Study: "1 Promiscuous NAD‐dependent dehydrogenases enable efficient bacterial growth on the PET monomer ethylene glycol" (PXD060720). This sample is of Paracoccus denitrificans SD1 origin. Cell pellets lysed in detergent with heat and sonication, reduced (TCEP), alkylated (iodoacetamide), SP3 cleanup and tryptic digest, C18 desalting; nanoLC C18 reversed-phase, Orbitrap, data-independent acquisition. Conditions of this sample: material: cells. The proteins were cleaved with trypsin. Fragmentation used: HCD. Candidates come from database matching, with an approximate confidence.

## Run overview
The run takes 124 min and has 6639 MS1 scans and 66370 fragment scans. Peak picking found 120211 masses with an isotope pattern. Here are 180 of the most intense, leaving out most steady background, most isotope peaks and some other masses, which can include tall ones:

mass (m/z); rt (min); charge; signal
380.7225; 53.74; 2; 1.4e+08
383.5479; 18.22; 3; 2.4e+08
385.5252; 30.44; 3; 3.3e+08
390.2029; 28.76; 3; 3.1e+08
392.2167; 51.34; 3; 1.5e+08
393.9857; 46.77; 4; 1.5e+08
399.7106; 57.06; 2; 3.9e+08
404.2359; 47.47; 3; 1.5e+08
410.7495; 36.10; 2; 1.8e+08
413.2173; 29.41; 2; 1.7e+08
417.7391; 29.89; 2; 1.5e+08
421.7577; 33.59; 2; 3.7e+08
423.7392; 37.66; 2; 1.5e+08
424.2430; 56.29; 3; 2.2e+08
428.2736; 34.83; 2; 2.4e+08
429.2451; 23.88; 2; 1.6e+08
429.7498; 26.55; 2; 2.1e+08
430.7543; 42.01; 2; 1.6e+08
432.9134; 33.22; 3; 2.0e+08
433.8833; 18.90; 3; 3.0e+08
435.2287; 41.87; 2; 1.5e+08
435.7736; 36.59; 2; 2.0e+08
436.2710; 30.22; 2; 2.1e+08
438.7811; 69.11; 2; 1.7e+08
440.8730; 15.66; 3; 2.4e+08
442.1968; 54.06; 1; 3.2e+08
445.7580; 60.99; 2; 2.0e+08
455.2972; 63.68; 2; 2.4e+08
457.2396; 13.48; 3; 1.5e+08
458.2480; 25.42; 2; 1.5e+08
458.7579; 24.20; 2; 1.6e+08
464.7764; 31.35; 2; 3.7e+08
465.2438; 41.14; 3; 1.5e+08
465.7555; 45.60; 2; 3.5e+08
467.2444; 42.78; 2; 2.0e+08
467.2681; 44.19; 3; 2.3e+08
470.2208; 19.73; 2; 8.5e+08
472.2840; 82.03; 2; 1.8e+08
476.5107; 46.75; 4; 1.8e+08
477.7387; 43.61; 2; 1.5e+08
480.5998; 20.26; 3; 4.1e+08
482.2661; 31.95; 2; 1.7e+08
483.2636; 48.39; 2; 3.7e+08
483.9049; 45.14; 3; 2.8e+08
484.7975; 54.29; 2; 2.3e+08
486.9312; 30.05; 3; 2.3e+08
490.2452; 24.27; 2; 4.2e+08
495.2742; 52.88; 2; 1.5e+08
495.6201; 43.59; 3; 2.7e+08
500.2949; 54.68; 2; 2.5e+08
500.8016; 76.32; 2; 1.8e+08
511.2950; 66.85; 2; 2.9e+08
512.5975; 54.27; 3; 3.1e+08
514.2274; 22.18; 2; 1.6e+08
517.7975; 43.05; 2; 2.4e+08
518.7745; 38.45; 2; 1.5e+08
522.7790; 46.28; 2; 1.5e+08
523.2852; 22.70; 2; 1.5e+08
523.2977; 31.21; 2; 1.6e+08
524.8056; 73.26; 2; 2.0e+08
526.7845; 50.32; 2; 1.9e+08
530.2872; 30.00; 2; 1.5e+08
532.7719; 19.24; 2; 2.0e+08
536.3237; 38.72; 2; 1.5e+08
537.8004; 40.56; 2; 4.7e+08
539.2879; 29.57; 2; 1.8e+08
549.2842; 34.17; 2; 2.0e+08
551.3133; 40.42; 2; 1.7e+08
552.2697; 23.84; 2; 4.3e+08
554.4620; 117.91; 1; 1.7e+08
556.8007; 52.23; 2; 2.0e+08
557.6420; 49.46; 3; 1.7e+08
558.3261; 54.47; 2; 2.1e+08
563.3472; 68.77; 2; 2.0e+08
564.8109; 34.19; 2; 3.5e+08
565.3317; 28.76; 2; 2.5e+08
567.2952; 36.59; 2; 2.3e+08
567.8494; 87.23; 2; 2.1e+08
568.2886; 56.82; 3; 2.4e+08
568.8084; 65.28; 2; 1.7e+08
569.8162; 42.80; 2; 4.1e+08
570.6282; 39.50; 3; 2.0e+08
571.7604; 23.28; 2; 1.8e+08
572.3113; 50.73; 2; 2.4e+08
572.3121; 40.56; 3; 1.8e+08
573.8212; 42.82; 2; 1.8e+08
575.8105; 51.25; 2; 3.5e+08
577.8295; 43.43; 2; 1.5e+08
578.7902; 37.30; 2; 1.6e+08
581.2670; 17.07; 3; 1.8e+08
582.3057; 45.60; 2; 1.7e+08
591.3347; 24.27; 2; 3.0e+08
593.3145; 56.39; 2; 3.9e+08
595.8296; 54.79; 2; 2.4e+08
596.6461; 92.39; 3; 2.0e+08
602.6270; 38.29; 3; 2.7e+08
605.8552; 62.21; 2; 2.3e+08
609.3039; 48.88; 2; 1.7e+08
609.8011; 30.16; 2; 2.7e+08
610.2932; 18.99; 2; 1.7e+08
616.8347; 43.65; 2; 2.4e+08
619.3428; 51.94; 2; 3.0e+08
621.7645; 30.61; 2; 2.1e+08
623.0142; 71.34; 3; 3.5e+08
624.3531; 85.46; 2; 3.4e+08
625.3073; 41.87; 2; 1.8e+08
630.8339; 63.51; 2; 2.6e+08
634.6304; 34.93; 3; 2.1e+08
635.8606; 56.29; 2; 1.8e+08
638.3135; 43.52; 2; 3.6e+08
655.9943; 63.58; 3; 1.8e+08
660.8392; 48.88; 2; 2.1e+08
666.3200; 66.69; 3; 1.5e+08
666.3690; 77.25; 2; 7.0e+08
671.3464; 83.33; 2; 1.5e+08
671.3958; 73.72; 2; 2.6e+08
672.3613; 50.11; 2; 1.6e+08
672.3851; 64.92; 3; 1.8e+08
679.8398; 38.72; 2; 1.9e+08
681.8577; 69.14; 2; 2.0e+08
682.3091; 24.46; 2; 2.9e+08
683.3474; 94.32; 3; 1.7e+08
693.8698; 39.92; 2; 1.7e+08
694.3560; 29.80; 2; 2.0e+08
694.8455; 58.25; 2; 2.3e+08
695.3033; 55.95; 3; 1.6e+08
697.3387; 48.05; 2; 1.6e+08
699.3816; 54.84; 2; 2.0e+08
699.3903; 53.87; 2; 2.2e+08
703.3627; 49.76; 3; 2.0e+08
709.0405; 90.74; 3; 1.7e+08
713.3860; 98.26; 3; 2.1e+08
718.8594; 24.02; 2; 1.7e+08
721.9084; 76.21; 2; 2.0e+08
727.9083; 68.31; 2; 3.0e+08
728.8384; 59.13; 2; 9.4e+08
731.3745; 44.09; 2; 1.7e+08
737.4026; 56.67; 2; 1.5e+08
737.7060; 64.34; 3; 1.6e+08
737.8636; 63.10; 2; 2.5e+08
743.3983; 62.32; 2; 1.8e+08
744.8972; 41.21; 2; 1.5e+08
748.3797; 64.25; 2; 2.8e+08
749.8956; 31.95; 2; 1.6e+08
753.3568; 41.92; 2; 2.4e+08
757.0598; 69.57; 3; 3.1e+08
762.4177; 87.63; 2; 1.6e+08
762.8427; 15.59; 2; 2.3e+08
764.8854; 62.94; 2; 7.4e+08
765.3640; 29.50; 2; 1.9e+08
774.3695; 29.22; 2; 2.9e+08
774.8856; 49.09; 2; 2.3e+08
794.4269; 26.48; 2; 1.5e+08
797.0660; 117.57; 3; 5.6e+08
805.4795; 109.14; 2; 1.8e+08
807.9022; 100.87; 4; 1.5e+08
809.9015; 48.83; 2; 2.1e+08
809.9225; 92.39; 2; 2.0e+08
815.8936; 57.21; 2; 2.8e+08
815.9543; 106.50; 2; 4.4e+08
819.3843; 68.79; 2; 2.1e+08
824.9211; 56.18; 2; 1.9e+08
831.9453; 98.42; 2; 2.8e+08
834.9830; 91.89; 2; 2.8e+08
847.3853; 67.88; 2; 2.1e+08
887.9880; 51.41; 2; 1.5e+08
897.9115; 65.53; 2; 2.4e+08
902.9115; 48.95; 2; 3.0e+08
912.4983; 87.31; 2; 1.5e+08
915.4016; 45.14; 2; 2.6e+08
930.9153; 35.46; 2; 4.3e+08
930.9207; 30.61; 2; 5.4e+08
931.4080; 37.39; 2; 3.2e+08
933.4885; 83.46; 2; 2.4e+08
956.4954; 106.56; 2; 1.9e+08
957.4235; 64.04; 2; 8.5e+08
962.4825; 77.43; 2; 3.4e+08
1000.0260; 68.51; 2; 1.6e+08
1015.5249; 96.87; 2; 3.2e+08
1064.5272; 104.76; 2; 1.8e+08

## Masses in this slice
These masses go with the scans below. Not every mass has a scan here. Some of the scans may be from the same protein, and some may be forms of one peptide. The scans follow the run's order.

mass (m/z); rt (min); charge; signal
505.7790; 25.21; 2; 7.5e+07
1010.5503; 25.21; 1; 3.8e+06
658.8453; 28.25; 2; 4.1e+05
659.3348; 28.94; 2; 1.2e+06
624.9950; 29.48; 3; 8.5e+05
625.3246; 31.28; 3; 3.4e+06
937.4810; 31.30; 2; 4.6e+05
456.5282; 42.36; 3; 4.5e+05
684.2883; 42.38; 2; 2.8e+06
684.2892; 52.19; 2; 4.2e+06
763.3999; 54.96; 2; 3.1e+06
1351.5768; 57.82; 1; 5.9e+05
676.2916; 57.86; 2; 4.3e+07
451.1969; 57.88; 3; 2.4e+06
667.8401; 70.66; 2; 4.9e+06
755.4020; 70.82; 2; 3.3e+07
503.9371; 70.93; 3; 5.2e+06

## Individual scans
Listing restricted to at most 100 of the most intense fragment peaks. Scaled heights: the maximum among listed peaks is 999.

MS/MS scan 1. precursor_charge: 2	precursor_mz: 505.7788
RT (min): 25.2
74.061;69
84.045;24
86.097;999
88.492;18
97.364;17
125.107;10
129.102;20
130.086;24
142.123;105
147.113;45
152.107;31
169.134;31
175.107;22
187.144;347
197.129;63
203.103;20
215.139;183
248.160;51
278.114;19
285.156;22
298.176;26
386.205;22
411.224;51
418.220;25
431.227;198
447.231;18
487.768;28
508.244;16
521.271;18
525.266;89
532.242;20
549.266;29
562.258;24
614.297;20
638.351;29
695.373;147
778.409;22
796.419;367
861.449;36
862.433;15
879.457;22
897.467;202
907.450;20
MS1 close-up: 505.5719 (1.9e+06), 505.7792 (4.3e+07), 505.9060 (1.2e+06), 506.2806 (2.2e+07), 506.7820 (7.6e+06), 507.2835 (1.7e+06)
Candidate: ITTGINYTK
Match probability: 0.99
Other candidates: n/a
From: Membrane protein involved in aromatic hydrocarbon degradation (Pden_0590, A1AZK8)
Interpreted peaks: 86.097 -> imm L/I, 796.419 -> y7, 187.144 -> a2, 897.467 -> y8, 215.139 -> b2, 695.373 -> y6, 525.266 -> y4, 74.061 -> imm T, 197.129 -> b2-H2O, 248.160 -> y2, 411.224 -> y3, 147.113 -> y1, 638.351 -> y5, 298.176 -> b3-H2O, 130.086 -> y1-NH3, 175.107 -> int. TT-CO, 386.205 -> int. TGIN, 778.409 -> y7-H2O, 285.156 -> int. GIN, 879.457 -> y8-H2O, 129.102 -> y1-H2O, 203.103 -> int. TT, 278.114 -> int. NY, 508.244 -> y4-NH3

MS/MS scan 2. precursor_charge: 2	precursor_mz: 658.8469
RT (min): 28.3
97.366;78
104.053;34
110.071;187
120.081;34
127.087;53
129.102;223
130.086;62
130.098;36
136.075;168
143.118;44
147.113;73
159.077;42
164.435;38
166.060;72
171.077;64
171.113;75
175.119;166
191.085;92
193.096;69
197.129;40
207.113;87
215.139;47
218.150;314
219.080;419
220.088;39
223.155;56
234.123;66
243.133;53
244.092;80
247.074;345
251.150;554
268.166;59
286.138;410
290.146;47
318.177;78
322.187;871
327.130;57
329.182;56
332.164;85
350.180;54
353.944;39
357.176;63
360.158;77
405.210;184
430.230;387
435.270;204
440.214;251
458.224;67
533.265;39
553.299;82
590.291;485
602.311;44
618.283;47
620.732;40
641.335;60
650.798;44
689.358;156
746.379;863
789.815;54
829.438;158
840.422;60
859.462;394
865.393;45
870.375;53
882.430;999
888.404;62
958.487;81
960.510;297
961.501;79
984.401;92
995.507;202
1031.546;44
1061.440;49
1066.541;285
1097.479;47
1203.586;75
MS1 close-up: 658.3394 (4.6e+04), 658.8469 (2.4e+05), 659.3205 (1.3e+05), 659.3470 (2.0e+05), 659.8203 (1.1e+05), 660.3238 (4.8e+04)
Candidate: LGDATLGVGQSGNK
Match probability: 0.90
Other candidates: n/a
From: Membrane protein involved in aromatic hydrocarbon degradation (Pden_0590, A1AZK8)
Interpreted peaks: 746.379 -> y8, 590.291 -> y6, 286.138 -> b3, 859.462 -> y9, 430.230 -> y9(2+), 960.510 -> y10, 440.214 -> b5-H2O, 129.102 -> y1-H2O, 405.210 -> y4, 689.358 -> y7, 553.299 -> b6-H2O, 244.092 -> int. GDA, 318.177 -> y3, 171.113 -> b2, 1203.586 -> y13, 147.113 -> y1, 458.224 -> b5, 357.176 -> b4, 130.086 -> y1-NH3, 329.182 -> a4, 1031.546 -> y11, 143.118 -> a2, 533.265 -> y5

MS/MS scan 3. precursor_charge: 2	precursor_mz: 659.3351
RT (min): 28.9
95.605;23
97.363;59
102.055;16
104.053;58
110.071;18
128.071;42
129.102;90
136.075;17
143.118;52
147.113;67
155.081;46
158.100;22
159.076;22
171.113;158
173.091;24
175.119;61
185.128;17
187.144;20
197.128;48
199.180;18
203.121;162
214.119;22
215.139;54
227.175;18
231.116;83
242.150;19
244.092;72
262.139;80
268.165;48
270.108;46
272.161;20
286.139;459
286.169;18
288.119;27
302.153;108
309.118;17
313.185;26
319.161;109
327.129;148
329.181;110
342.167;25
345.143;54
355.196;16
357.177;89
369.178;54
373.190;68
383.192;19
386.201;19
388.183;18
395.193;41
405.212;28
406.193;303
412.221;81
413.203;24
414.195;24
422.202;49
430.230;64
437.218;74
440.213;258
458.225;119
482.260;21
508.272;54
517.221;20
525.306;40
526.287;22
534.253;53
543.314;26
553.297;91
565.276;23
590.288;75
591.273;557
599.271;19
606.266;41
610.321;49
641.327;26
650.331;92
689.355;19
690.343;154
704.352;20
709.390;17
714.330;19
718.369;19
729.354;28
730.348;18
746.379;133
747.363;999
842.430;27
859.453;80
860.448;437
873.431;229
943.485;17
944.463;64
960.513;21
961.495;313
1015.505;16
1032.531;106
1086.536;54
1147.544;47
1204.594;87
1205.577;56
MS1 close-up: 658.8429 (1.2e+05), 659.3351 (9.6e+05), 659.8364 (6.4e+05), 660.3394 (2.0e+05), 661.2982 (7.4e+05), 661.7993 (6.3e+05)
Relative to scan 2, this peptide measures about 0.98 Da heavier. Shared peaks include that scan's b2, b3, b4, b5 and y1. Moved by the same mass: scan 2's y3 to 319.161, y4 to 406.193, y5 to 534.253, y6 to 591.273, y7 to 690.343.
Candidate: LGDATLGVGQSGN(deam)K
Match probability: 0.99
Other candidates: n/a
From: Membrane protein involved in aromatic hydrocarbon degradation (Pden_0590, A1AZK8)
Interpreted peaks: 747.363 -> y8, 591.273 -> y6, 286.139 -> b3, 860.448 -> y9, 961.495 -> y10, 406.193 -> y4, 440.213 -> b5-H2O, 171.113 -> b2, 690.343 -> y7, 458.225 -> b5, 329.181 -> a4, 319.161 -> y3, 1032.531 -> y11, 650.331 -> parent-H2O(2+), 553.297 -> b6-H2O, 129.102 -> y1-H2O, 357.177 -> b4, 262.139 -> y2, 244.092 -> int. GDA, 147.113 -> y1, 944.463 -> y10-NH3, 430.230 -> a5, 215.139 -> int. TL, 534.253 -> y5, 143.118 -> a2, 610.321 -> b7-H2O, 197.128 -> int. TL-H2O, 270.108 -> int. DAT-H2O, 155.081 -> int. AT-H2O, 729.354 -> y8-H2O, 288.119 -> int. DAT, 842.430 -> y9-H2O, 173.091 -> int. AT, 565.276 -> y12-H2O(2+), 214.119 -> int. GVG, 187.144 -> int. TL-CO, 517.221 -> y5-NH3, 272.161 -> int. TLG, 388.183 -> y4-H2O, 943.485 -> y10-H2O, 709.390 -> b8-H2O, 1015.505 -> y11-NH3

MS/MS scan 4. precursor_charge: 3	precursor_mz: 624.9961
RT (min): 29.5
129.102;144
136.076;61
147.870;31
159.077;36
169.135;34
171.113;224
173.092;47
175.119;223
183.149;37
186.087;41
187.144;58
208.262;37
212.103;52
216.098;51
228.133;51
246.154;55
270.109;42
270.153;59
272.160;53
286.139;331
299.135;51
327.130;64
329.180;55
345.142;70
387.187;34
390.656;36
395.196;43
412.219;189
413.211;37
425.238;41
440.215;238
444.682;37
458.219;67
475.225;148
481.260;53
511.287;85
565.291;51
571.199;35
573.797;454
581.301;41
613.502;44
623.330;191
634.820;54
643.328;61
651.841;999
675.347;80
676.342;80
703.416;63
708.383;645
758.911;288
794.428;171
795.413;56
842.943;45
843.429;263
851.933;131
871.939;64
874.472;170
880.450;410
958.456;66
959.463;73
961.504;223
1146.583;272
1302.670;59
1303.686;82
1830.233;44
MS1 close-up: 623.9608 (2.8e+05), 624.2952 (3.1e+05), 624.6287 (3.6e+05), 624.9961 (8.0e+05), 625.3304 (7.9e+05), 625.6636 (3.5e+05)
Relative to scan 2, this peptide measures about 556.29 Da heavier. The peaks in common include that scan's b2, b3 and b5. Shifted by that mass: that scan's y1 to 703.416 (y6 here), y3 to 874.472 (y8 here), y4 to 961.504 (y9 here), y6 to 1146.583 (y11 here), y8 to 1302.670 (y13 here).
Candidate: LGDATLGVGQSGNKTEVAR
Match probability: 0.99
Other candidates: n/a
From: Membrane protein involved in aromatic hydrocarbon degradation (Pden_0590, A1AZK8)
Interpreted peaks: 651.841 -> y13(2+), 708.383 -> y14(2+), 573.797 -> y11(2+), 880.450 -> y18(2+), 286.139 -> b3, 758.911 -> y15(2+), 1146.583 -> y11, 843.429 -> y17-NH3(2+), 440.215 -> b5-H2O, 171.113 -> b2, 175.119 -> y1, 961.504 -> y9, 623.330 -> y12(2+), 794.428 -> y16(2+), 874.472 -> y8, 851.933 -> y17(2+), 345.142 -> int. GDAT, 458.219 -> b5, 871.939 -> y18-NH3(2+), 703.416 -> y6, 643.328 -> y13-NH3(2+), 1302.670 -> y13, 246.154 -> y2, 272.160 -> int. TLG, 481.260 -> y9(2+), 216.098 -> int. QS, 173.092 -> int. AT, 842.943 -> y17-H2O(2+), 186.087 -> int. GQ

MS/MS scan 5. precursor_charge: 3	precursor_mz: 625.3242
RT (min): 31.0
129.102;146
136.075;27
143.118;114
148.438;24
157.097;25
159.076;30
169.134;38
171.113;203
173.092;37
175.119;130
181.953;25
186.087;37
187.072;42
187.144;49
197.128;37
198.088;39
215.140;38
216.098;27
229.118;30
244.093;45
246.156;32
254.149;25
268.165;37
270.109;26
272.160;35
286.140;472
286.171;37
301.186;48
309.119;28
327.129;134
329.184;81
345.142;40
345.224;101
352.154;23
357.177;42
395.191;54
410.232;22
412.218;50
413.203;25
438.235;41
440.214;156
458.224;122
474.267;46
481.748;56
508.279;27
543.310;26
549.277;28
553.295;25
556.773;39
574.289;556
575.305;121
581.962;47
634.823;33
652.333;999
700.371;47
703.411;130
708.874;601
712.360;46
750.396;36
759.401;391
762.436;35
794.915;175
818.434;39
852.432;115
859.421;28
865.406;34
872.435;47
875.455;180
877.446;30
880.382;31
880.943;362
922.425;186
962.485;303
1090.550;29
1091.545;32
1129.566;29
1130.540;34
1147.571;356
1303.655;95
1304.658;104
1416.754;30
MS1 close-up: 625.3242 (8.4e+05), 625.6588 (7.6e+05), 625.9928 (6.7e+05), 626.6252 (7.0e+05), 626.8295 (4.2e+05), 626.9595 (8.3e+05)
Relative to scan 4, this peptide measures about 0.98 Da heavier. Recurring here: scan 4's b2, b3, b5, y1, y2 and y6. Moved by the same mass, divided by the ion's charge: that scan's y8 to 875.455, y9 to 962.485, y9(2+) to 481.748, y11 to 1147.571, y11(2+) to 574.289.
Candidate: LGDATLGVGQSGN(deam)KTEVAR
Match probability: 0.99
Other candidates: n/a
From: Membrane protein involved in aromatic hydrocarbon degradation (Pden_0590, A1AZK8)
Interpreted peaks: 652.333 -> y13(2+), 708.874 -> y14(2+), 574.289 -> y11(2+), 286.140 -> b3, 759.401 -> y15(2+), 880.943 -> y18(2+), 1147.571 -> y11, 962.485 -> y9, 171.113 -> b2, 875.455 -> y8, 794.915 -> y16(2+), 440.214 -> b5-H2O, 129.102 -> int. GV-CO, 703.411 -> y6, 175.119 -> y1, 458.224 -> b5, 852.432 -> y17(2+), 143.118 -> a2, 1304.658 -> y13 iso1, 345.224 -> y3, 1303.655 -> y13, 329.184 -> a4, 481.748 -> y9(2+), 187.144 -> int. TL-CO, 872.435 -> y18-NH3(2+), 474.267 -> y4, 244.093 -> int. GDA, 187.072 -> int. DA, 357.177 -> b4, 438.235 -> y8(2+), 345.142 -> int. GDAT, 818.434 -> y7, 198.088 -> int. QS-H2O, 215.140 -> int. TL, 186.087 -> int. GQ, 173.092 -> int. AT, 197.128 -> int. TL-H2O, 750.396 -> y15-H2O(2+), 272.160 -> int. TLG, 1130.540 -> y11-NH3, 246.156 -> y2, 1091.545 -> y10 iso1, 229.118 -> int. EV, 159.076 -> int. DA-CO, 1416.754 -> y14, 1129.566 -> y11-H2O, 1090.550 -> y10, 216.098 -> int. QS, 157.097 -> int. GV, 254.149 -> int. TLG-H2O, 553.295 -> b6-H2O

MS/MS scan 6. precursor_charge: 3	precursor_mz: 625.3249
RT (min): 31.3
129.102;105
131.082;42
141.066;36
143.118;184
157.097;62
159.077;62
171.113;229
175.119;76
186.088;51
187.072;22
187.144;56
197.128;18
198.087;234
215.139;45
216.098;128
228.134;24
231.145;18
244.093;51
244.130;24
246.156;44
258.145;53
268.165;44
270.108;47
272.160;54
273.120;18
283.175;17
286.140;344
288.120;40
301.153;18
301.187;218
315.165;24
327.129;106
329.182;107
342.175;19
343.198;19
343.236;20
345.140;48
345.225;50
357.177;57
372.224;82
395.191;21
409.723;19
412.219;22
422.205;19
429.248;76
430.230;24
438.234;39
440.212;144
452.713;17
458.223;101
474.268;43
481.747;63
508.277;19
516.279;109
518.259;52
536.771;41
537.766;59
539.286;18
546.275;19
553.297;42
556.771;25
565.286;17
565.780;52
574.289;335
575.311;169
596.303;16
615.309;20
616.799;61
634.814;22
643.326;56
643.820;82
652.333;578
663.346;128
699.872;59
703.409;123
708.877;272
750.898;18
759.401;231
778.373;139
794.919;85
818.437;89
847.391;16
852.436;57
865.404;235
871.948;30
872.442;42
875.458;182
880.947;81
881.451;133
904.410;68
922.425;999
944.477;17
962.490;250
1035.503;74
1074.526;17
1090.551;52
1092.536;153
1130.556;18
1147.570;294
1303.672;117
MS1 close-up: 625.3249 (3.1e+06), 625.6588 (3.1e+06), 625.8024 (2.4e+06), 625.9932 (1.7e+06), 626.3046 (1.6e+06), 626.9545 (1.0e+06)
The same precursor as scan 5 and at about the same time. Shared peaks include that scan's y11(2+), y13, y13(2+), y14(2+), y15(2+), y16(2+), y17(2+) and y18(2+).
Candidate: LGDATLGVGQSGN(deam)KTEVAR
Match probability: 0.99
Other candidates: n/a
From: Membrane protein involved in aromatic hydrocarbon degradation (Pden_0590, A1AZK8)
Interpreted peaks: 652.333 -> y13(2+), 286.140 -> b3, 574.289 -> y11(2+), 1147.570 -> y11, 708.877 -> y14(2+), 962.490 -> y9, 198.087 -> int. QS-H2O, 759.401 -> y15(2+), 171.113 -> b2, 143.118 -> a2, 875.458 -> y8, 575.311 -> y5, 440.212 -> b5-H2O, 881.451 -> y18(2+) iso1, 216.098 -> int. QS, 703.409 -> y6, 1303.672 -> y13, 329.182 -> a4, 129.102 -> int. GV-CO, 458.223 -> b5, 818.437 -> y7, 794.919 -> y16(2+), 643.820 -> y13-NH3(2+), 880.947 -> y18(2+), 175.119 -> y1, 481.747 -> y9(2+), 157.097 -> int. GV, 159.077 -> int. DA-CO, 699.872 -> y14-H2O(2+), 852.436 -> y17(2+), 357.177 -> b4, 187.144 -> int. TL-CO, 643.326 -> y13-H2O(2+), 272.160 -> int. TLG, 258.145 -> a3, 565.780 -> y11-NH3(2+), 1090.551 -> y10, 244.093 -> int. GDA, 186.088 -> int. GQ, 345.225 -> y3, 345.140 -> int. GDAT, 270.108 -> int. DAT-H2O, 215.139 -> int. TL, 246.156 -> y2, 474.268 -> y4, 553.297 -> b6-H2O, 536.771 -> y10-H2O(2+), 288.120 -> int. DAT, 438.234 -> y8(2+), 244.130 -> int. N(deam)K, 430.230 -> a5, 187.072 -> int. DA, 615.309 -> y12-NH3(2+), 409.723 -> y7(2+), 342.175 -> int. GVGQ, 343.198 -> int. ATLG, 197.128 -> int. TL-H2O, 301.153 -> int. GN(deam)K, 273.120 -> int. GQS, 565.286 -> y11-H2O(2+), 944.477 -> y9-H2O

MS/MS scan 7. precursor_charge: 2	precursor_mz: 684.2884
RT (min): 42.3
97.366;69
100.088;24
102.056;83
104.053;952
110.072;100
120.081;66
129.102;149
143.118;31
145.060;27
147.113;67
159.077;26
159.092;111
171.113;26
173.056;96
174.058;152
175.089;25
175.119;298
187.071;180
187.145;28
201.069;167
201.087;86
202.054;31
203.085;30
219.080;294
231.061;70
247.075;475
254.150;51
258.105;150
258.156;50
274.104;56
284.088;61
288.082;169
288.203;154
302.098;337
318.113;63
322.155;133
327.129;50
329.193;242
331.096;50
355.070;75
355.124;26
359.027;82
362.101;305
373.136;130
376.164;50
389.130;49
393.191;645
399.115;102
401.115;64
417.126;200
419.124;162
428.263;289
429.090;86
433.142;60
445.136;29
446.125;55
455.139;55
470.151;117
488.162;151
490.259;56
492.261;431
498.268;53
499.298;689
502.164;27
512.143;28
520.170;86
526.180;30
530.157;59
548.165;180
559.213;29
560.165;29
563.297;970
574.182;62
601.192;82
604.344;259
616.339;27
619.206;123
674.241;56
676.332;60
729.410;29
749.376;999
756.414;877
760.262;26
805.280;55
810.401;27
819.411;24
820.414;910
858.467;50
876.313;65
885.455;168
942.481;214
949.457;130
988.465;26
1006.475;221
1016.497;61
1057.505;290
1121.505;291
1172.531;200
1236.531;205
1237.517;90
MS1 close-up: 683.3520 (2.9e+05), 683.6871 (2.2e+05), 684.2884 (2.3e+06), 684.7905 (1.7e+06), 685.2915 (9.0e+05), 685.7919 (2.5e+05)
Candidate: MDDGEAWAVAM(ox)R
Match probability: 0.99
Other candidates: n/a
From: Membrane protein involved in aromatic hydrocarbon degradation (Pden_0590, A1AZK8)
Interpreted peaks: 749.376 -> y6, 563.297 -> y5, 104.053 -> imm M, 820.414 -> y7, 756.414 -> y7-CH4SO, 499.298 -> y5-CH4SO, 393.191 -> y3, 247.075 -> b2, 492.261 -> y4, 302.098 -> int. DGE, 362.101 -> b3, 175.119 -> y1, 219.080 -> a2, 1121.505 -> y10, 1057.505 -> y10-CH4SO, 428.263 -> y4-CH4SO, 329.193 -> y3-CH4SO, 1006.475 -> y9, 942.481 -> y9-CH4SO, 1236.531 -> y11, 1172.531 -> y11-CH4SO, 417.126 -> int. DDGE, 548.165 -> b5, 187.071 -> int. GE, 288.082 -> int. DDG, 885.455 -> y8-CH4SO, 419.124 -> b4, 322.155 -> y2, 373.136 -> int. DGEA, 949.457 -> y8, 619.206 -> b6, 159.092 -> imm W, 173.056 -> int. DG, 520.170 -> a5, 201.087 -> int. EA, 102.056 -> imm E, 601.192 -> b6-H2O, 231.061 -> int. DD, 876.313 -> b8, 401.115 -> b4-H2O, 284.088 -> int. DGE-H2O, 530.157 -> b5-H2O, 805.280 -> b7, 258.156 -> y2-CH4SO, 376.164 -> y3-NH3, 143.118 -> int. AV-CO, 145.060 -> int. DG-CO, 159.077 -> int. GE-CO, 171.113 -> int. AV, 988.465 -> y9-H2O

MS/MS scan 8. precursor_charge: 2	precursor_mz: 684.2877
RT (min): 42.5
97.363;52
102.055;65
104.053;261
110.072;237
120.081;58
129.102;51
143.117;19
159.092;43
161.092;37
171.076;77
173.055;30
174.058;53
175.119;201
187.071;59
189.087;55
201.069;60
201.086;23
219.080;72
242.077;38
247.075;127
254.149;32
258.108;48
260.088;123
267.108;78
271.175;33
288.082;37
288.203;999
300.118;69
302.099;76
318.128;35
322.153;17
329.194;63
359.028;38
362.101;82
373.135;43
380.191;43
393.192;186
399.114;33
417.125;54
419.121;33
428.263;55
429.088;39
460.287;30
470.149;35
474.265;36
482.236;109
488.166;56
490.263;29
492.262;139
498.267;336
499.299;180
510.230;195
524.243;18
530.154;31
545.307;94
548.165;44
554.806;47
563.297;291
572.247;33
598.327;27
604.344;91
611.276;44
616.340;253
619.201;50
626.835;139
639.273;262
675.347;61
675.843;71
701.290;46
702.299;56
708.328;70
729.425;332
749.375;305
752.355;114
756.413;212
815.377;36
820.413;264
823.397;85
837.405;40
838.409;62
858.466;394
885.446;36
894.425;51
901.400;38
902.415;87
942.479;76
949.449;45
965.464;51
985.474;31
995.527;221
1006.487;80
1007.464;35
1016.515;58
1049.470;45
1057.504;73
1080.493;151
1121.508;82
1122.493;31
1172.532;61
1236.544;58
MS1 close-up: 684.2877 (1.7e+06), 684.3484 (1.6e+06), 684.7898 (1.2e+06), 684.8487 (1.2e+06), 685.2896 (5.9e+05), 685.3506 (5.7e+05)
Same precursor as scan 7 and at about the same time. Shared peaks include scan 7's y4, y5, y6, y7, y8, y9, y10 and y11.
Candidate: MDDGEAWAVAM(ox)R
Match probability: 0.99
Other candidates: n/a
From: Membrane protein involved in aromatic hydrocarbon degradation (Pden_0590, A1AZK8)
Interpreted peaks: 749.375 -> y6, 563.297 -> y5, 820.413 -> y7, 104.053 -> imm M, 756.413 -> y7-CH4SO, 175.119 -> y1, 393.192 -> y3, 499.299 -> y5-CH4SO, 492.262 -> y4, 247.075 -> b2, 362.101 -> b3, 1121.508 -> y10, 1006.487 -> y9, 302.099 -> int. DGE, 942.479 -> y9-CH4SO, 1057.504 -> y10-CH4SO, 219.080 -> a2, 102.055 -> imm E, 329.194 -> y3-CH4SO, 1172.532 -> y11-CH4SO, 1236.544 -> y11, 428.263 -> y4-CH4SO, 417.125 -> int. DDGE, 619.201 -> b6, 258.108 -> int. GEA, 949.449 -> y8, 548.165 -> b5, 373.135 -> int. DGEA, 159.092 -> imm W, 288.082 -> int. DDG, 419.121 -> b4, 530.154 -> b5-H2O, 322.153 -> y2
Apparently also in the isolation window: DGSLHEIAAADLR (2+), giving 173.055 -> b2, 260.088 -> b3, 288.203 -> y2, 474.265 -> y4, 510.230 -> b5, 545.307 -> y5, 616.340 -> y6, 639.273 -> b6, 729.425 -> y7, 752.355 -> b7, 823.397 -> b8, 858.466 -> y8, 894.425 -> b9, 965.464 -> b10, 995.527 -> y9, 1080.493 -> b11

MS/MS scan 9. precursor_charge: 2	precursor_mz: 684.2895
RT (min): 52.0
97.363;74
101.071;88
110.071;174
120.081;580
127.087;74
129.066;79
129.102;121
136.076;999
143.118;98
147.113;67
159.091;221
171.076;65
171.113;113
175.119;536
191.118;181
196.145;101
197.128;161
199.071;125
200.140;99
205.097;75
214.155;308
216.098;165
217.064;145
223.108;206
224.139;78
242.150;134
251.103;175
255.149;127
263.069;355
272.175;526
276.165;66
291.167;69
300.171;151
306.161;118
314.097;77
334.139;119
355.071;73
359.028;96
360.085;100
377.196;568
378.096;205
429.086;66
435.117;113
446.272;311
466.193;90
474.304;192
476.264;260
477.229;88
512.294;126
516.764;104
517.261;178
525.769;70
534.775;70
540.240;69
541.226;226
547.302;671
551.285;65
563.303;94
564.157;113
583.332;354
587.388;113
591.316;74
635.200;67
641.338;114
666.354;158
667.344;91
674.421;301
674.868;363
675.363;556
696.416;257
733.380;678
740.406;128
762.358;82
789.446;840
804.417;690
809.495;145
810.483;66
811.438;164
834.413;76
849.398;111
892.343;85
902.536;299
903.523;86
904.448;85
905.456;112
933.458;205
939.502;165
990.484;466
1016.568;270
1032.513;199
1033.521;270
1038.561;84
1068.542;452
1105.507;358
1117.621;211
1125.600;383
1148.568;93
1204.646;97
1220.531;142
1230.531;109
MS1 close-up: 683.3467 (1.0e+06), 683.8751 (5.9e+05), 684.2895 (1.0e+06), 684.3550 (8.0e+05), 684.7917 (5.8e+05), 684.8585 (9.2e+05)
Candidate: M(ox)DDGEAWAVAMR
Match probability: 0.99
Other candidates: n/a
From: Membrane protein involved in aromatic hydrocarbon degradation (Pden_0590, A1AZK8)
Interpreted peaks: 804.417 -> y7, 733.380 -> y6, 547.302 -> y5, 377.196 -> y3, 175.119 -> y1, 990.484 -> y9, 1105.507 -> y10, 263.069 -> b2, 476.264 -> y4, 159.091 -> imm W, 933.458 -> y8, 378.096 -> b3, 1220.531 -> y11, 242.150 -> int. AVA, 199.071 -> b2-CH4SO, 306.161 -> y2, 435.117 -> b4, 564.157 -> b5, 360.085 -> b3-H2O, 314.097 -> b3-CH4SO, 635.200 -> b6
Apparently also in the isolation window: WIEQAVEHSLR (2+), giving 300.171 -> b2, 512.294 -> y4, 641.338 -> y5, 740.406 -> y6, 811.438 -> y7, 939.502 -> y8, 1068.542 -> y9

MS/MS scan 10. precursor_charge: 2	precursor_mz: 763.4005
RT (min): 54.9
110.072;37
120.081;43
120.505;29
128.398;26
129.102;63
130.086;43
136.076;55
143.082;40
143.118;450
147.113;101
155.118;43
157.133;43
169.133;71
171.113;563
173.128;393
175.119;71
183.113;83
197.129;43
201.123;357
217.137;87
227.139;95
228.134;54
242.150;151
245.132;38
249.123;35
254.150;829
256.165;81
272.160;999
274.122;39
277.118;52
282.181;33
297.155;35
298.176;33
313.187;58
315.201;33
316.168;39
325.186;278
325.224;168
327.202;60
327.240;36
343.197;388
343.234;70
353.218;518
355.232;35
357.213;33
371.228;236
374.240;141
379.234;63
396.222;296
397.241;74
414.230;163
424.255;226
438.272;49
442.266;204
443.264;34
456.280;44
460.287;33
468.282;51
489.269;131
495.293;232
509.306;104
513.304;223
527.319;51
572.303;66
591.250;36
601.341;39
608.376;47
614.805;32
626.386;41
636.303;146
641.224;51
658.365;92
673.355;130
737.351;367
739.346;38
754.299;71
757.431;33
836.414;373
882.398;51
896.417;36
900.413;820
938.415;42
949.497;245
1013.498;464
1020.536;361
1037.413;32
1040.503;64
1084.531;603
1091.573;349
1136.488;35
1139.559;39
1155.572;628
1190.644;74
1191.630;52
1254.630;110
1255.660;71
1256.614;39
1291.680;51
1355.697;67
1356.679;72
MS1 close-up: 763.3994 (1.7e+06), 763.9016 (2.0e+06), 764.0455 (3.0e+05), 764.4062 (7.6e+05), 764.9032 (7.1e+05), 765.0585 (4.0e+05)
Candidate: AVTVAAIYTM(ox)DNIK
Match probability: 0.99
Other candidates: n/a
From: Membrane protein involved in aromatic hydrocarbon degradation (Pden_0590, A1AZK8)
Interpreted peaks: 272.160 -> b3, 254.150 -> b3-H2O, 900.413 -> y7, 1155.572 -> y10, 1084.531 -> y9, 171.113 -> b2, 353.218 -> b4-H2O, 1013.498 -> y8, 143.118 -> a2, 173.128 -> int. VT-CO, 343.197 -> int. TVAA, 836.414 -> y7-CH4SO, 737.351 -> y6, 1020.536 -> y9-CH4SO, 201.123 -> int. VT, 1091.573 -> y10-CH4SO, 949.497 -> y8-CH4SO, 371.228 -> b4, 495.293 -> b6-H2O, 424.255 -> b5-H2O, 513.304 -> b6, 442.266 -> b5, 242.150 -> int. VAA, 636.303 -> y5, 374.240 -> y3, 489.269 -> y4, 673.355 -> y6-CH4SO, 1254.630 -> y11, 147.113 -> y1, 183.113 -> int. VT-H2O, 256.165 -> int. AAI, 1190.644 -> y11-CH4SO, 343.234 -> a4, 1355.697 -> y12, 572.303 -> y5-CH4SO, 129.102 -> y1-H2O, 136.076 -> imm Y, 228.134 -> int. NI, 882.398 -> y7-H2O, 608.376 -> b7-H2O, 130.086 -> y1-NH3, 626.386 -> b7, 143.082 -> int. AA, 355.232 -> int. VAAI, 357.213 -> y3-NH3

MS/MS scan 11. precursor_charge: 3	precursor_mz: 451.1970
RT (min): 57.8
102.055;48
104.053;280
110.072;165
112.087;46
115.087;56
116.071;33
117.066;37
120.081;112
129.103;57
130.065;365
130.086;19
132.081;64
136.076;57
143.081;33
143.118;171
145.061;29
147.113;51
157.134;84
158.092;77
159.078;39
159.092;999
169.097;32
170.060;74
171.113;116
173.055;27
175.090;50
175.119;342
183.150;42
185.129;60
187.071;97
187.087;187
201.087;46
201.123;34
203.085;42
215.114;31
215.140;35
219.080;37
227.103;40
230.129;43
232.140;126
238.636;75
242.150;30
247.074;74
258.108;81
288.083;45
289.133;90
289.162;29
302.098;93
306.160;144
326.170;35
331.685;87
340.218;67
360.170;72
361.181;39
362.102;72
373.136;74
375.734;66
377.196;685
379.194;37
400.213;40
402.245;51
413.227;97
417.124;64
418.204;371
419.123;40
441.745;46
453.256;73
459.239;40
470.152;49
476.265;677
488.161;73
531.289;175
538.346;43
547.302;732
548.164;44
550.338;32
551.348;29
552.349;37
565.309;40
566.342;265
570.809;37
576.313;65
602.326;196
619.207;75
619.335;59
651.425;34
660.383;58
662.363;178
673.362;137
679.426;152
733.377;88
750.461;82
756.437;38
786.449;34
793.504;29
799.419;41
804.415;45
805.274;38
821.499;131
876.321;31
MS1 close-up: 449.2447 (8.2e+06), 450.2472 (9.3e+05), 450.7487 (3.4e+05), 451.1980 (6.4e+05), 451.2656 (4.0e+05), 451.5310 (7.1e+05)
Relative to scan 8, this peptide measures about 15.99 Da lighter. The peaks in common include that scan's b2, b3, b4, b5, b6 and y1. Moved by the same mass: scan 8's y2 to 306.160, y3 to 377.196, y4 to 476.265, y5 to 547.302, y6 to 733.377.
Candidate: MDDGEAWAVAMR
Match probability: 0.99
Other candidates: n/a
From: Membrane protein involved in aromatic hydrocarbon degradation (Pden_0590, A1AZK8)
Interpreted peaks: 159.092 -> imm W, 547.302 -> y5, 377.196 -> y3, 476.265 -> y4, 175.119 -> y1, 104.053 -> imm M, 143.118 -> int. AV-CO, 306.160 -> y2, 171.113 -> int. AV, 187.071 -> int. GE, 302.098 -> int. DGE, 289.133 -> y2-NH3, 733.377 -> y6, 258.108 -> int. GEA, 158.092 -> y1-NH3, 238.636 -> y4(2+), 619.207 -> b6, 247.074 -> b2, 373.136 -> int. DGEA, 360.170 -> y3-NH3, 362.102 -> b3, 417.124 -> int. DDGE, 175.090 -> int. AM-CO, 102.055 -> imm E, 201.087 -> int. EA, 112.087 -> imm R-NH3, 288.083 -> int. DDG, 804.415 -> y7, 548.164 -> b5, 203.085 -> int. AM, 419.123 -> b4, 459.239 -> y4-NH3, 159.078 -> int. GE-CO, 805.274 -> b7, 219.080 -> a2, 876.321 -> b8, 242.150 -> int. AVA, 145.061 -> int. DG-CO, 173.055 -> int. DG
Apparently also in the isolation window: QRPAILAALGEGR (3+), giving 232.140 -> y2, 361.181 -> y3, 418.204 -> y4, 453.256 -> b4, 531.289 -> y5, 566.342 -> b5, 602.326 -> y6, 673.362 -> y7, 679.426 -> b6, 750.461 -> b7, 786.449 -> y8, 821.499 -> b8

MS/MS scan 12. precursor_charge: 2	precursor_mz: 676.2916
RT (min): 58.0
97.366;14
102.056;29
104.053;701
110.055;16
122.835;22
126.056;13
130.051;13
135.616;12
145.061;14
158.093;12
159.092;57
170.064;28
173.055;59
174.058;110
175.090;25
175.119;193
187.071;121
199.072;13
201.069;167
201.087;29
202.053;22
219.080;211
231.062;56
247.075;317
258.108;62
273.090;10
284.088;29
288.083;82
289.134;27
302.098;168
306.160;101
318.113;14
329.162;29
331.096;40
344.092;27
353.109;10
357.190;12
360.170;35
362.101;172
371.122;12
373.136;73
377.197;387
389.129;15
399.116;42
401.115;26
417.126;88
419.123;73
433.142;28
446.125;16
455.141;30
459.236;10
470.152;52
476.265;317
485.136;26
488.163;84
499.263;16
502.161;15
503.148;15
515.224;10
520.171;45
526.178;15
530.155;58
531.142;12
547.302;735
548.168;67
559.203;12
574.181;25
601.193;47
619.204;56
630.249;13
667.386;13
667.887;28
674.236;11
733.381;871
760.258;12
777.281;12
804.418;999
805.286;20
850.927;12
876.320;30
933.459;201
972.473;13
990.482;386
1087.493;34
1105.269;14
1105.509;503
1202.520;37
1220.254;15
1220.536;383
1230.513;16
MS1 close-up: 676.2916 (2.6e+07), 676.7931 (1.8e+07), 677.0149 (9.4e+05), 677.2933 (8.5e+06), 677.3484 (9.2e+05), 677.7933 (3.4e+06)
Same neutral mass as scan 11, at another charge and at about the same time. Shared peaks include that scan's b8, y1, y2, y3, y4, y5, y6 and y7.
Candidate: MDDGEAWAVAMR
Match probability: 0.99
Other candidates: n/a
From: Membrane protein involved in aromatic hydrocarbon degradation (Pden_0590, A1AZK8)
Interpreted peaks: 804.418 -> y7, 733.381 -> y6, 547.302 -> y5, 104.053 -> imm M, 1105.509 -> y10, 377.197 -> y3, 990.482 -> y9, 1220.536 -> y11, 476.265 -> y4, 247.075 -> b2, 219.080 -> a2, 933.459 -> y8, 175.119 -> y1, 362.101 -> b3, 302.098 -> int. DGE, 187.071 -> int. GE, 306.160 -> y2, 417.126 -> int. DDGE, 288.083 -> int. DDG, 373.136 -> int. DGEA, 419.123 -> b4, 548.168 -> b5, 258.108 -> int. GEA, 173.055 -> int. DG, 530.155 -> b5-H2O, 159.092 -> imm W, 619.204 -> b6, 231.062 -> int. DD, 601.193 -> b6-H2O, 520.171 -> a5, 1202.520 -> y11-H2O, 360.170 -> y3-NH3, 1087.493 -> y10-H2O, 876.320 -> b8, 201.087 -> int. EA, 329.162 -> int. AWA, 102.056 -> imm E, 284.088 -> int. DGE-H2O, 344.092 -> b3-H2O, 289.134 -> y2-NH3, 401.115 -> b4-H2O, 805.286 -> b7, 145.061 -> int. DG-CO, 972.473 -> y9-H2O, 357.190 -> int. WAV, 158.093 -> y1-NH3, 777.281 -> a7, 459.236 -> y4-NH3

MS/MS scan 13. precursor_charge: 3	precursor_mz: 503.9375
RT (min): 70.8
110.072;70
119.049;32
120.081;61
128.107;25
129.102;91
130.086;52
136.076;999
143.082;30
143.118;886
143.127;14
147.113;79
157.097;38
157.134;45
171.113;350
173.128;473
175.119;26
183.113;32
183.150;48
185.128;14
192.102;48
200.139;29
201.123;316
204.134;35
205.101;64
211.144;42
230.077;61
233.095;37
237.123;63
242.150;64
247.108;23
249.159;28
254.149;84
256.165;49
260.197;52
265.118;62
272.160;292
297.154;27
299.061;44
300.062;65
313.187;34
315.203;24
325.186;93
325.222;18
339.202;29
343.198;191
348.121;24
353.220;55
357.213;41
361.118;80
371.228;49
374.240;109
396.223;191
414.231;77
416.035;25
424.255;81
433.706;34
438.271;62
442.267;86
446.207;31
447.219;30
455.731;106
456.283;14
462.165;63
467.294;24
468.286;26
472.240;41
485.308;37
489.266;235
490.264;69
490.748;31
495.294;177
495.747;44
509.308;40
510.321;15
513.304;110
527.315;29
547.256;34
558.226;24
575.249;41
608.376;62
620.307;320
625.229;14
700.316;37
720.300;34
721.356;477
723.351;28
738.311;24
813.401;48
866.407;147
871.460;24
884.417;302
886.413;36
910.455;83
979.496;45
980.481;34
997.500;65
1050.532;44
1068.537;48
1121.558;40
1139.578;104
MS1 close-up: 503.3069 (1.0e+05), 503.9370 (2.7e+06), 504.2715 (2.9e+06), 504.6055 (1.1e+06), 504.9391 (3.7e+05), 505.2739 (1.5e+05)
Against scan 10, this peptide measures about 16.00 Da lighter. Shared peaks include that scan's b2, b3, b4, b5, b6, y1, y3 and y4. Moved by the same mass: scan 10's y5 to 620.307, y6 to 721.356, y7 to 884.417, y8 to 997.500, y9 to 1068.537.
Candidate: AVTVAAIYTMDNIK
Match probability: 0.99
Other candidates: n/a
From: Membrane protein involved in aromatic hydrocarbon degradation (Pden_0590, A1AZK8)
Interpreted peaks: 136.076 -> imm Y, 143.118 -> a2, 721.356 -> y6, 173.128 -> int. VT-CO, 171.113 -> b2, 620.307 -> y5, 201.123 -> int. VT, 884.417 -> y7, 272.160 -> b3, 489.266 -> y4, 343.198 -> int. TVAA, 495.294 -> b6-H2O, 866.407 -> y7-H2O, 513.304 -> b6, 374.240 -> y3, 1139.578 -> y10, 129.102 -> y1-H2O, 442.267 -> b5, 254.149 -> b3-H2O, 424.255 -> b5-H2O, 361.118 -> int. MDN, 147.113 -> y1, 997.500 -> y8, 242.150 -> int. VAA, 205.101 -> int. TM-CO, 237.123 -> int. YT-CO, 462.165 -> int. TMDN, 608.376 -> b7-H2O, 265.118 -> int. YT, 230.077 -> int. DN, 353.220 -> b4-H2O, 260.197 -> y2, 130.086 -> y1-NH3, 256.165 -> int. AAI, 371.228 -> b4, 1068.537 -> y9, 157.134 -> int. AI-CO, 979.496 -> y8-H2O, 1050.532 -> y9-H2O, 472.240 -> y4-NH3, 357.213 -> y3-NH3, 1121.558 -> y10-H2O, 485.308 -> a6, 233.095 -> int. TM, 980.481 -> y8-NH3, 433.706 -> y7-H2O(2+), 183.113 -> int. VT-H2O, 143.082 -> int. AA, 348.121 -> int. TMD, 247.108 -> int. YT-H2O, 185.128 -> int. AI

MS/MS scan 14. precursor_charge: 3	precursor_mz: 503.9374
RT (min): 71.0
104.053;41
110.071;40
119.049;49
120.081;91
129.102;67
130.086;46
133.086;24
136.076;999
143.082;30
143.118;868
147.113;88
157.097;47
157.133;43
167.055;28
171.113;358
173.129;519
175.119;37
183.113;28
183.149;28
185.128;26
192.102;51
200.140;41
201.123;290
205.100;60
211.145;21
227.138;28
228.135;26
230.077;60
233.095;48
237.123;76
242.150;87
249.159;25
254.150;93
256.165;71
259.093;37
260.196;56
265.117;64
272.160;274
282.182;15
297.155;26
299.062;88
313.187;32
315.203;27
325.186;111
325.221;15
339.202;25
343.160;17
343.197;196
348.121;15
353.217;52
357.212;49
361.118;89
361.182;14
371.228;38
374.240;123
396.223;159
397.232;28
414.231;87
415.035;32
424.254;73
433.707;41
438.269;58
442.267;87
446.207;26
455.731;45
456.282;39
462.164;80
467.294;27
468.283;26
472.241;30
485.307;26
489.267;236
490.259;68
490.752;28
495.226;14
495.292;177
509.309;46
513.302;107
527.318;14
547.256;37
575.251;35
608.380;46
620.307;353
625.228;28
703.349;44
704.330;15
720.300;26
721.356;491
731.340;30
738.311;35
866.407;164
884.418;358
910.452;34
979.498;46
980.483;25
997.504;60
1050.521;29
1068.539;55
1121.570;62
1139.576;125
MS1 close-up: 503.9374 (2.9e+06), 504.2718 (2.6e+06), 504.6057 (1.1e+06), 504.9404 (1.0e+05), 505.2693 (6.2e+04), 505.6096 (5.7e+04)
Same precursor as scan 13 and at about the same time. Recurring here: that scan's y3, y4, y5, y6, y7, y8, y9 and y10.
Candidate: AVTVAAIYTMDNIK
Match probability: 0.99
Other candidates: n/a
From: Membrane protein involved in aromatic hydrocarbon degradation (Pden_0590, A1AZK8)
Interpreted peaks: 136.076 -> imm Y, 143.118 -> a2, 173.129 -> int. VT-CO, 721.356 -> y6, 171.113 -> b2, 884.418 -> y7, 620.307 -> y5, 201.123 -> int. VT, 272.160 -> b3, 489.267 -> y4, 343.197 -> int. TVAA, 495.292 -> b6-H2O, 866.407 -> y7-H2O, 1139.576 -> y10, 374.240 -> y3, 513.302 -> b6, 254.150 -> b3-H2O, 361.118 -> int. MDN, 147.113 -> y1, 242.150 -> int. VAA, 442.267 -> b5, 462.164 -> int. TMDN, 237.123 -> int. YT-CO, 424.254 -> b5-H2O, 256.165 -> int. AAI, 129.102 -> y1-H2O, 265.117 -> int. YT, 1121.570 -> y10-H2O, 230.077 -> int. DN, 997.504 -> y8, 205.100 -> int. TM-CO, 260.196 -> y2, 1068.539 -> y9, 353.217 -> b4-H2O, 357.212 -> y3-NH3, 233.095 -> int. TM, 979.498 -> y8-H2O, 608.380 -> b7-H2O, 130.086 -> y1-NH3, 703.349 -> y6-H2O, 157.133 -> int. AI-CO, 433.707 -> y7-H2O(2+), 200.140 -> int. NI-CO, 104.053 -> imm M, 371.228 -> b4, 472.241 -> y4-NH3, 143.082 -> int. AA, 1050.521 -> y9-H2O, 183.113 -> int. VT-H2O, 485.307 -> a6, 228.135 -> int. NI, 185.128 -> int. AI, 980.483 -> y8-NH3, 343.160 -> int. DNI, 348.121 -> int. TMD, 704.330 -> y6-NH3, 361.182 -> y6(2+)

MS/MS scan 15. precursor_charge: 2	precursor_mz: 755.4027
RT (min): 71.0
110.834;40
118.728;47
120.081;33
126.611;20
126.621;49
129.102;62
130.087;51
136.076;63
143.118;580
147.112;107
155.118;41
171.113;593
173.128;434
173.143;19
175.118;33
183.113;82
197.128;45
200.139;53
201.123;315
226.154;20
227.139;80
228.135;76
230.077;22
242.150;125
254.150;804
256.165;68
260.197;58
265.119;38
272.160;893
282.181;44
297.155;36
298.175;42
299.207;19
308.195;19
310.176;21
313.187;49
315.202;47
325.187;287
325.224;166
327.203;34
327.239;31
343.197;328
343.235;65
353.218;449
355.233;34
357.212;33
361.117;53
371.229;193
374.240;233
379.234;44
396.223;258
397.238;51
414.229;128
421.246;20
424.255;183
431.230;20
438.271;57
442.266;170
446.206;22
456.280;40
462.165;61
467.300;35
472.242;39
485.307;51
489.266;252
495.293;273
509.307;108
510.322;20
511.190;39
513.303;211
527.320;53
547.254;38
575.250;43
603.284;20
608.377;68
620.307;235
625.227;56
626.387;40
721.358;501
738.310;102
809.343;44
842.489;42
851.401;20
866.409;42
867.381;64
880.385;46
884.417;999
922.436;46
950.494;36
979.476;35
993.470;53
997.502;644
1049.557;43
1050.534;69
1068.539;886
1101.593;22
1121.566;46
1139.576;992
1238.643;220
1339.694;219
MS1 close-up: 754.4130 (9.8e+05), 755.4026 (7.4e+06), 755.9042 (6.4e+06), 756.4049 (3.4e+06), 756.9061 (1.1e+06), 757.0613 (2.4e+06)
The same neutral mass as scan 13, in a different charge state and at about the same time. The peaks in common include scan 13's y3, y4, y5, y6, y7, y8, y9 and y10.
Candidate: AVTVAAIYTMDNIK
Match probability: 0.99
Other candidates: n/a
From: Membrane protein involved in aromatic hydrocarbon degradation (Pden_0590, A1AZK8)
Interpreted peaks: 884.417 -> y7, 1139.576 -> y10, 272.160 -> b3, 1068.539 -> y9, 254.150 -> b3-H2O, 997.502 -> y8, 171.113 -> b2, 143.118 -> a2, 721.358 -> y6, 353.218 -> b4-H2O, 173.128 -> int. VT-CO, 343.197 -> int. TVAA, 201.123 -> int. VT, 495.293 -> b6-H2O, 489.266 -> y4, 620.307 -> y5, 374.240 -> y3, 1238.643 -> y11, 1339.694 -> y12, 513.303 -> b6, 371.229 -> b4, 424.255 -> b5-H2O, 442.266 -> b5, 242.150 -> int. VAA, 147.112 -> y1, 183.113 -> int. VT-H2O, 228.135 -> int. NI, 1050.534 -> y9-H2O, 608.377 -> b7-H2O, 256.165 -> int. AAI, 343.235 -> a4, 136.076 -> imm Y, 129.102 -> y1-H2O, 462.165 -> int. TMDN, 260.197 -> y2, 361.117 -> int. MDN, 200.139 -> int. NI-CO, 130.087 -> y1-NH3, 485.307 -> a6, 1121.566 -> y10-H2O, 866.409 -> y7-H2O, 626.387 -> b7, 472.242 -> y4-NH3, 265.119 -> int. YT, 355.233 -> int. VAAI, 357.212 -> y3-NH3, 230.077 -> int. DN, 603.284 -> y5-NH3

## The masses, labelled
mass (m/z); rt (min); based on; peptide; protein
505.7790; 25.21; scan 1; ITTGINYTK; Membrane protein involved in aromatic hydrocarbon degradation (A1AZK8)
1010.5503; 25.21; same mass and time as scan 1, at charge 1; ITTGINYTK; Membrane protein involved in aromatic hydrocarbon degradation (A1AZK8)
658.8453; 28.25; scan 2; LGDATLGVGQSGNK; Membrane protein involved in aromatic hydrocarbon degradation (A1AZK8)
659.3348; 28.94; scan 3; LGDATLGVGQSGN(deam)K; Membrane protein involved in aromatic hydrocarbon degradation (A1AZK8)
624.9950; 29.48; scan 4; LGDATLGVGQSGNKTEVAR; Membrane protein involved in aromatic hydrocarbon degradation (A1AZK8)
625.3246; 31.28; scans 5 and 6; LGDATLGVGQSGN(deam)KTEVAR; Membrane protein involved in aromatic hydrocarbon degradation (A1AZK8)
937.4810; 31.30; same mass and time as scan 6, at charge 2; LGDATLGVGQSGN(deam)KTEVAR; Membrane protein involved in aromatic hydrocarbon degradation (A1AZK8)
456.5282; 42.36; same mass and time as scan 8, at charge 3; MDDGEAWAVAM(ox)R; Membrane protein involved in aromatic hydrocarbon degradation (A1AZK8)
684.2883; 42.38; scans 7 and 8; MDDGEAWAVAM(ox)R; Membrane protein involved in aromatic hydrocarbon degradation (A1AZK8)
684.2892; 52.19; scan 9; M(ox)DDGEAWAVAMR; Membrane protein involved in aromatic hydrocarbon degradation (A1AZK8)
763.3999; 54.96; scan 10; AVTVAAIYTM(ox)DNIK; Membrane protein involved in aromatic hydrocarbon degradation (A1AZK8)
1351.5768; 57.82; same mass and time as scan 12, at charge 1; MDDGEAWAVAMR; Membrane protein involved in aromatic hydrocarbon degradation (A1AZK8)
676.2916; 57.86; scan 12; MDDGEAWAVAMR; Membrane protein involved in aromatic hydrocarbon degradation (A1AZK8)
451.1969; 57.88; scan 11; MDDGEAWAVAMR; Membrane protein involved in aromatic hydrocarbon degradation (A1AZK8)
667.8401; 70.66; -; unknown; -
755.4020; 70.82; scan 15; AVTVAAIYTMDNIK; Membrane protein involved in aromatic hydrocarbon degradation (A1AZK8)
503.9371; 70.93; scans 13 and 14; AVTVAAIYTMDNIK; Membrane protein involved in aromatic hydrocarbon degradation (A1AZK8)

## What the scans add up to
- Scans 1, 2, 3, 4, 5, 6, 7, 8, 9, 10, 11, 12, 13, 14 and 15: 5 peptides of Membrane protein involved in aromatic hydrocarbon degradation (Pden_0590, A1AZK8). These scans cover residues 327-380 of its 385 residues.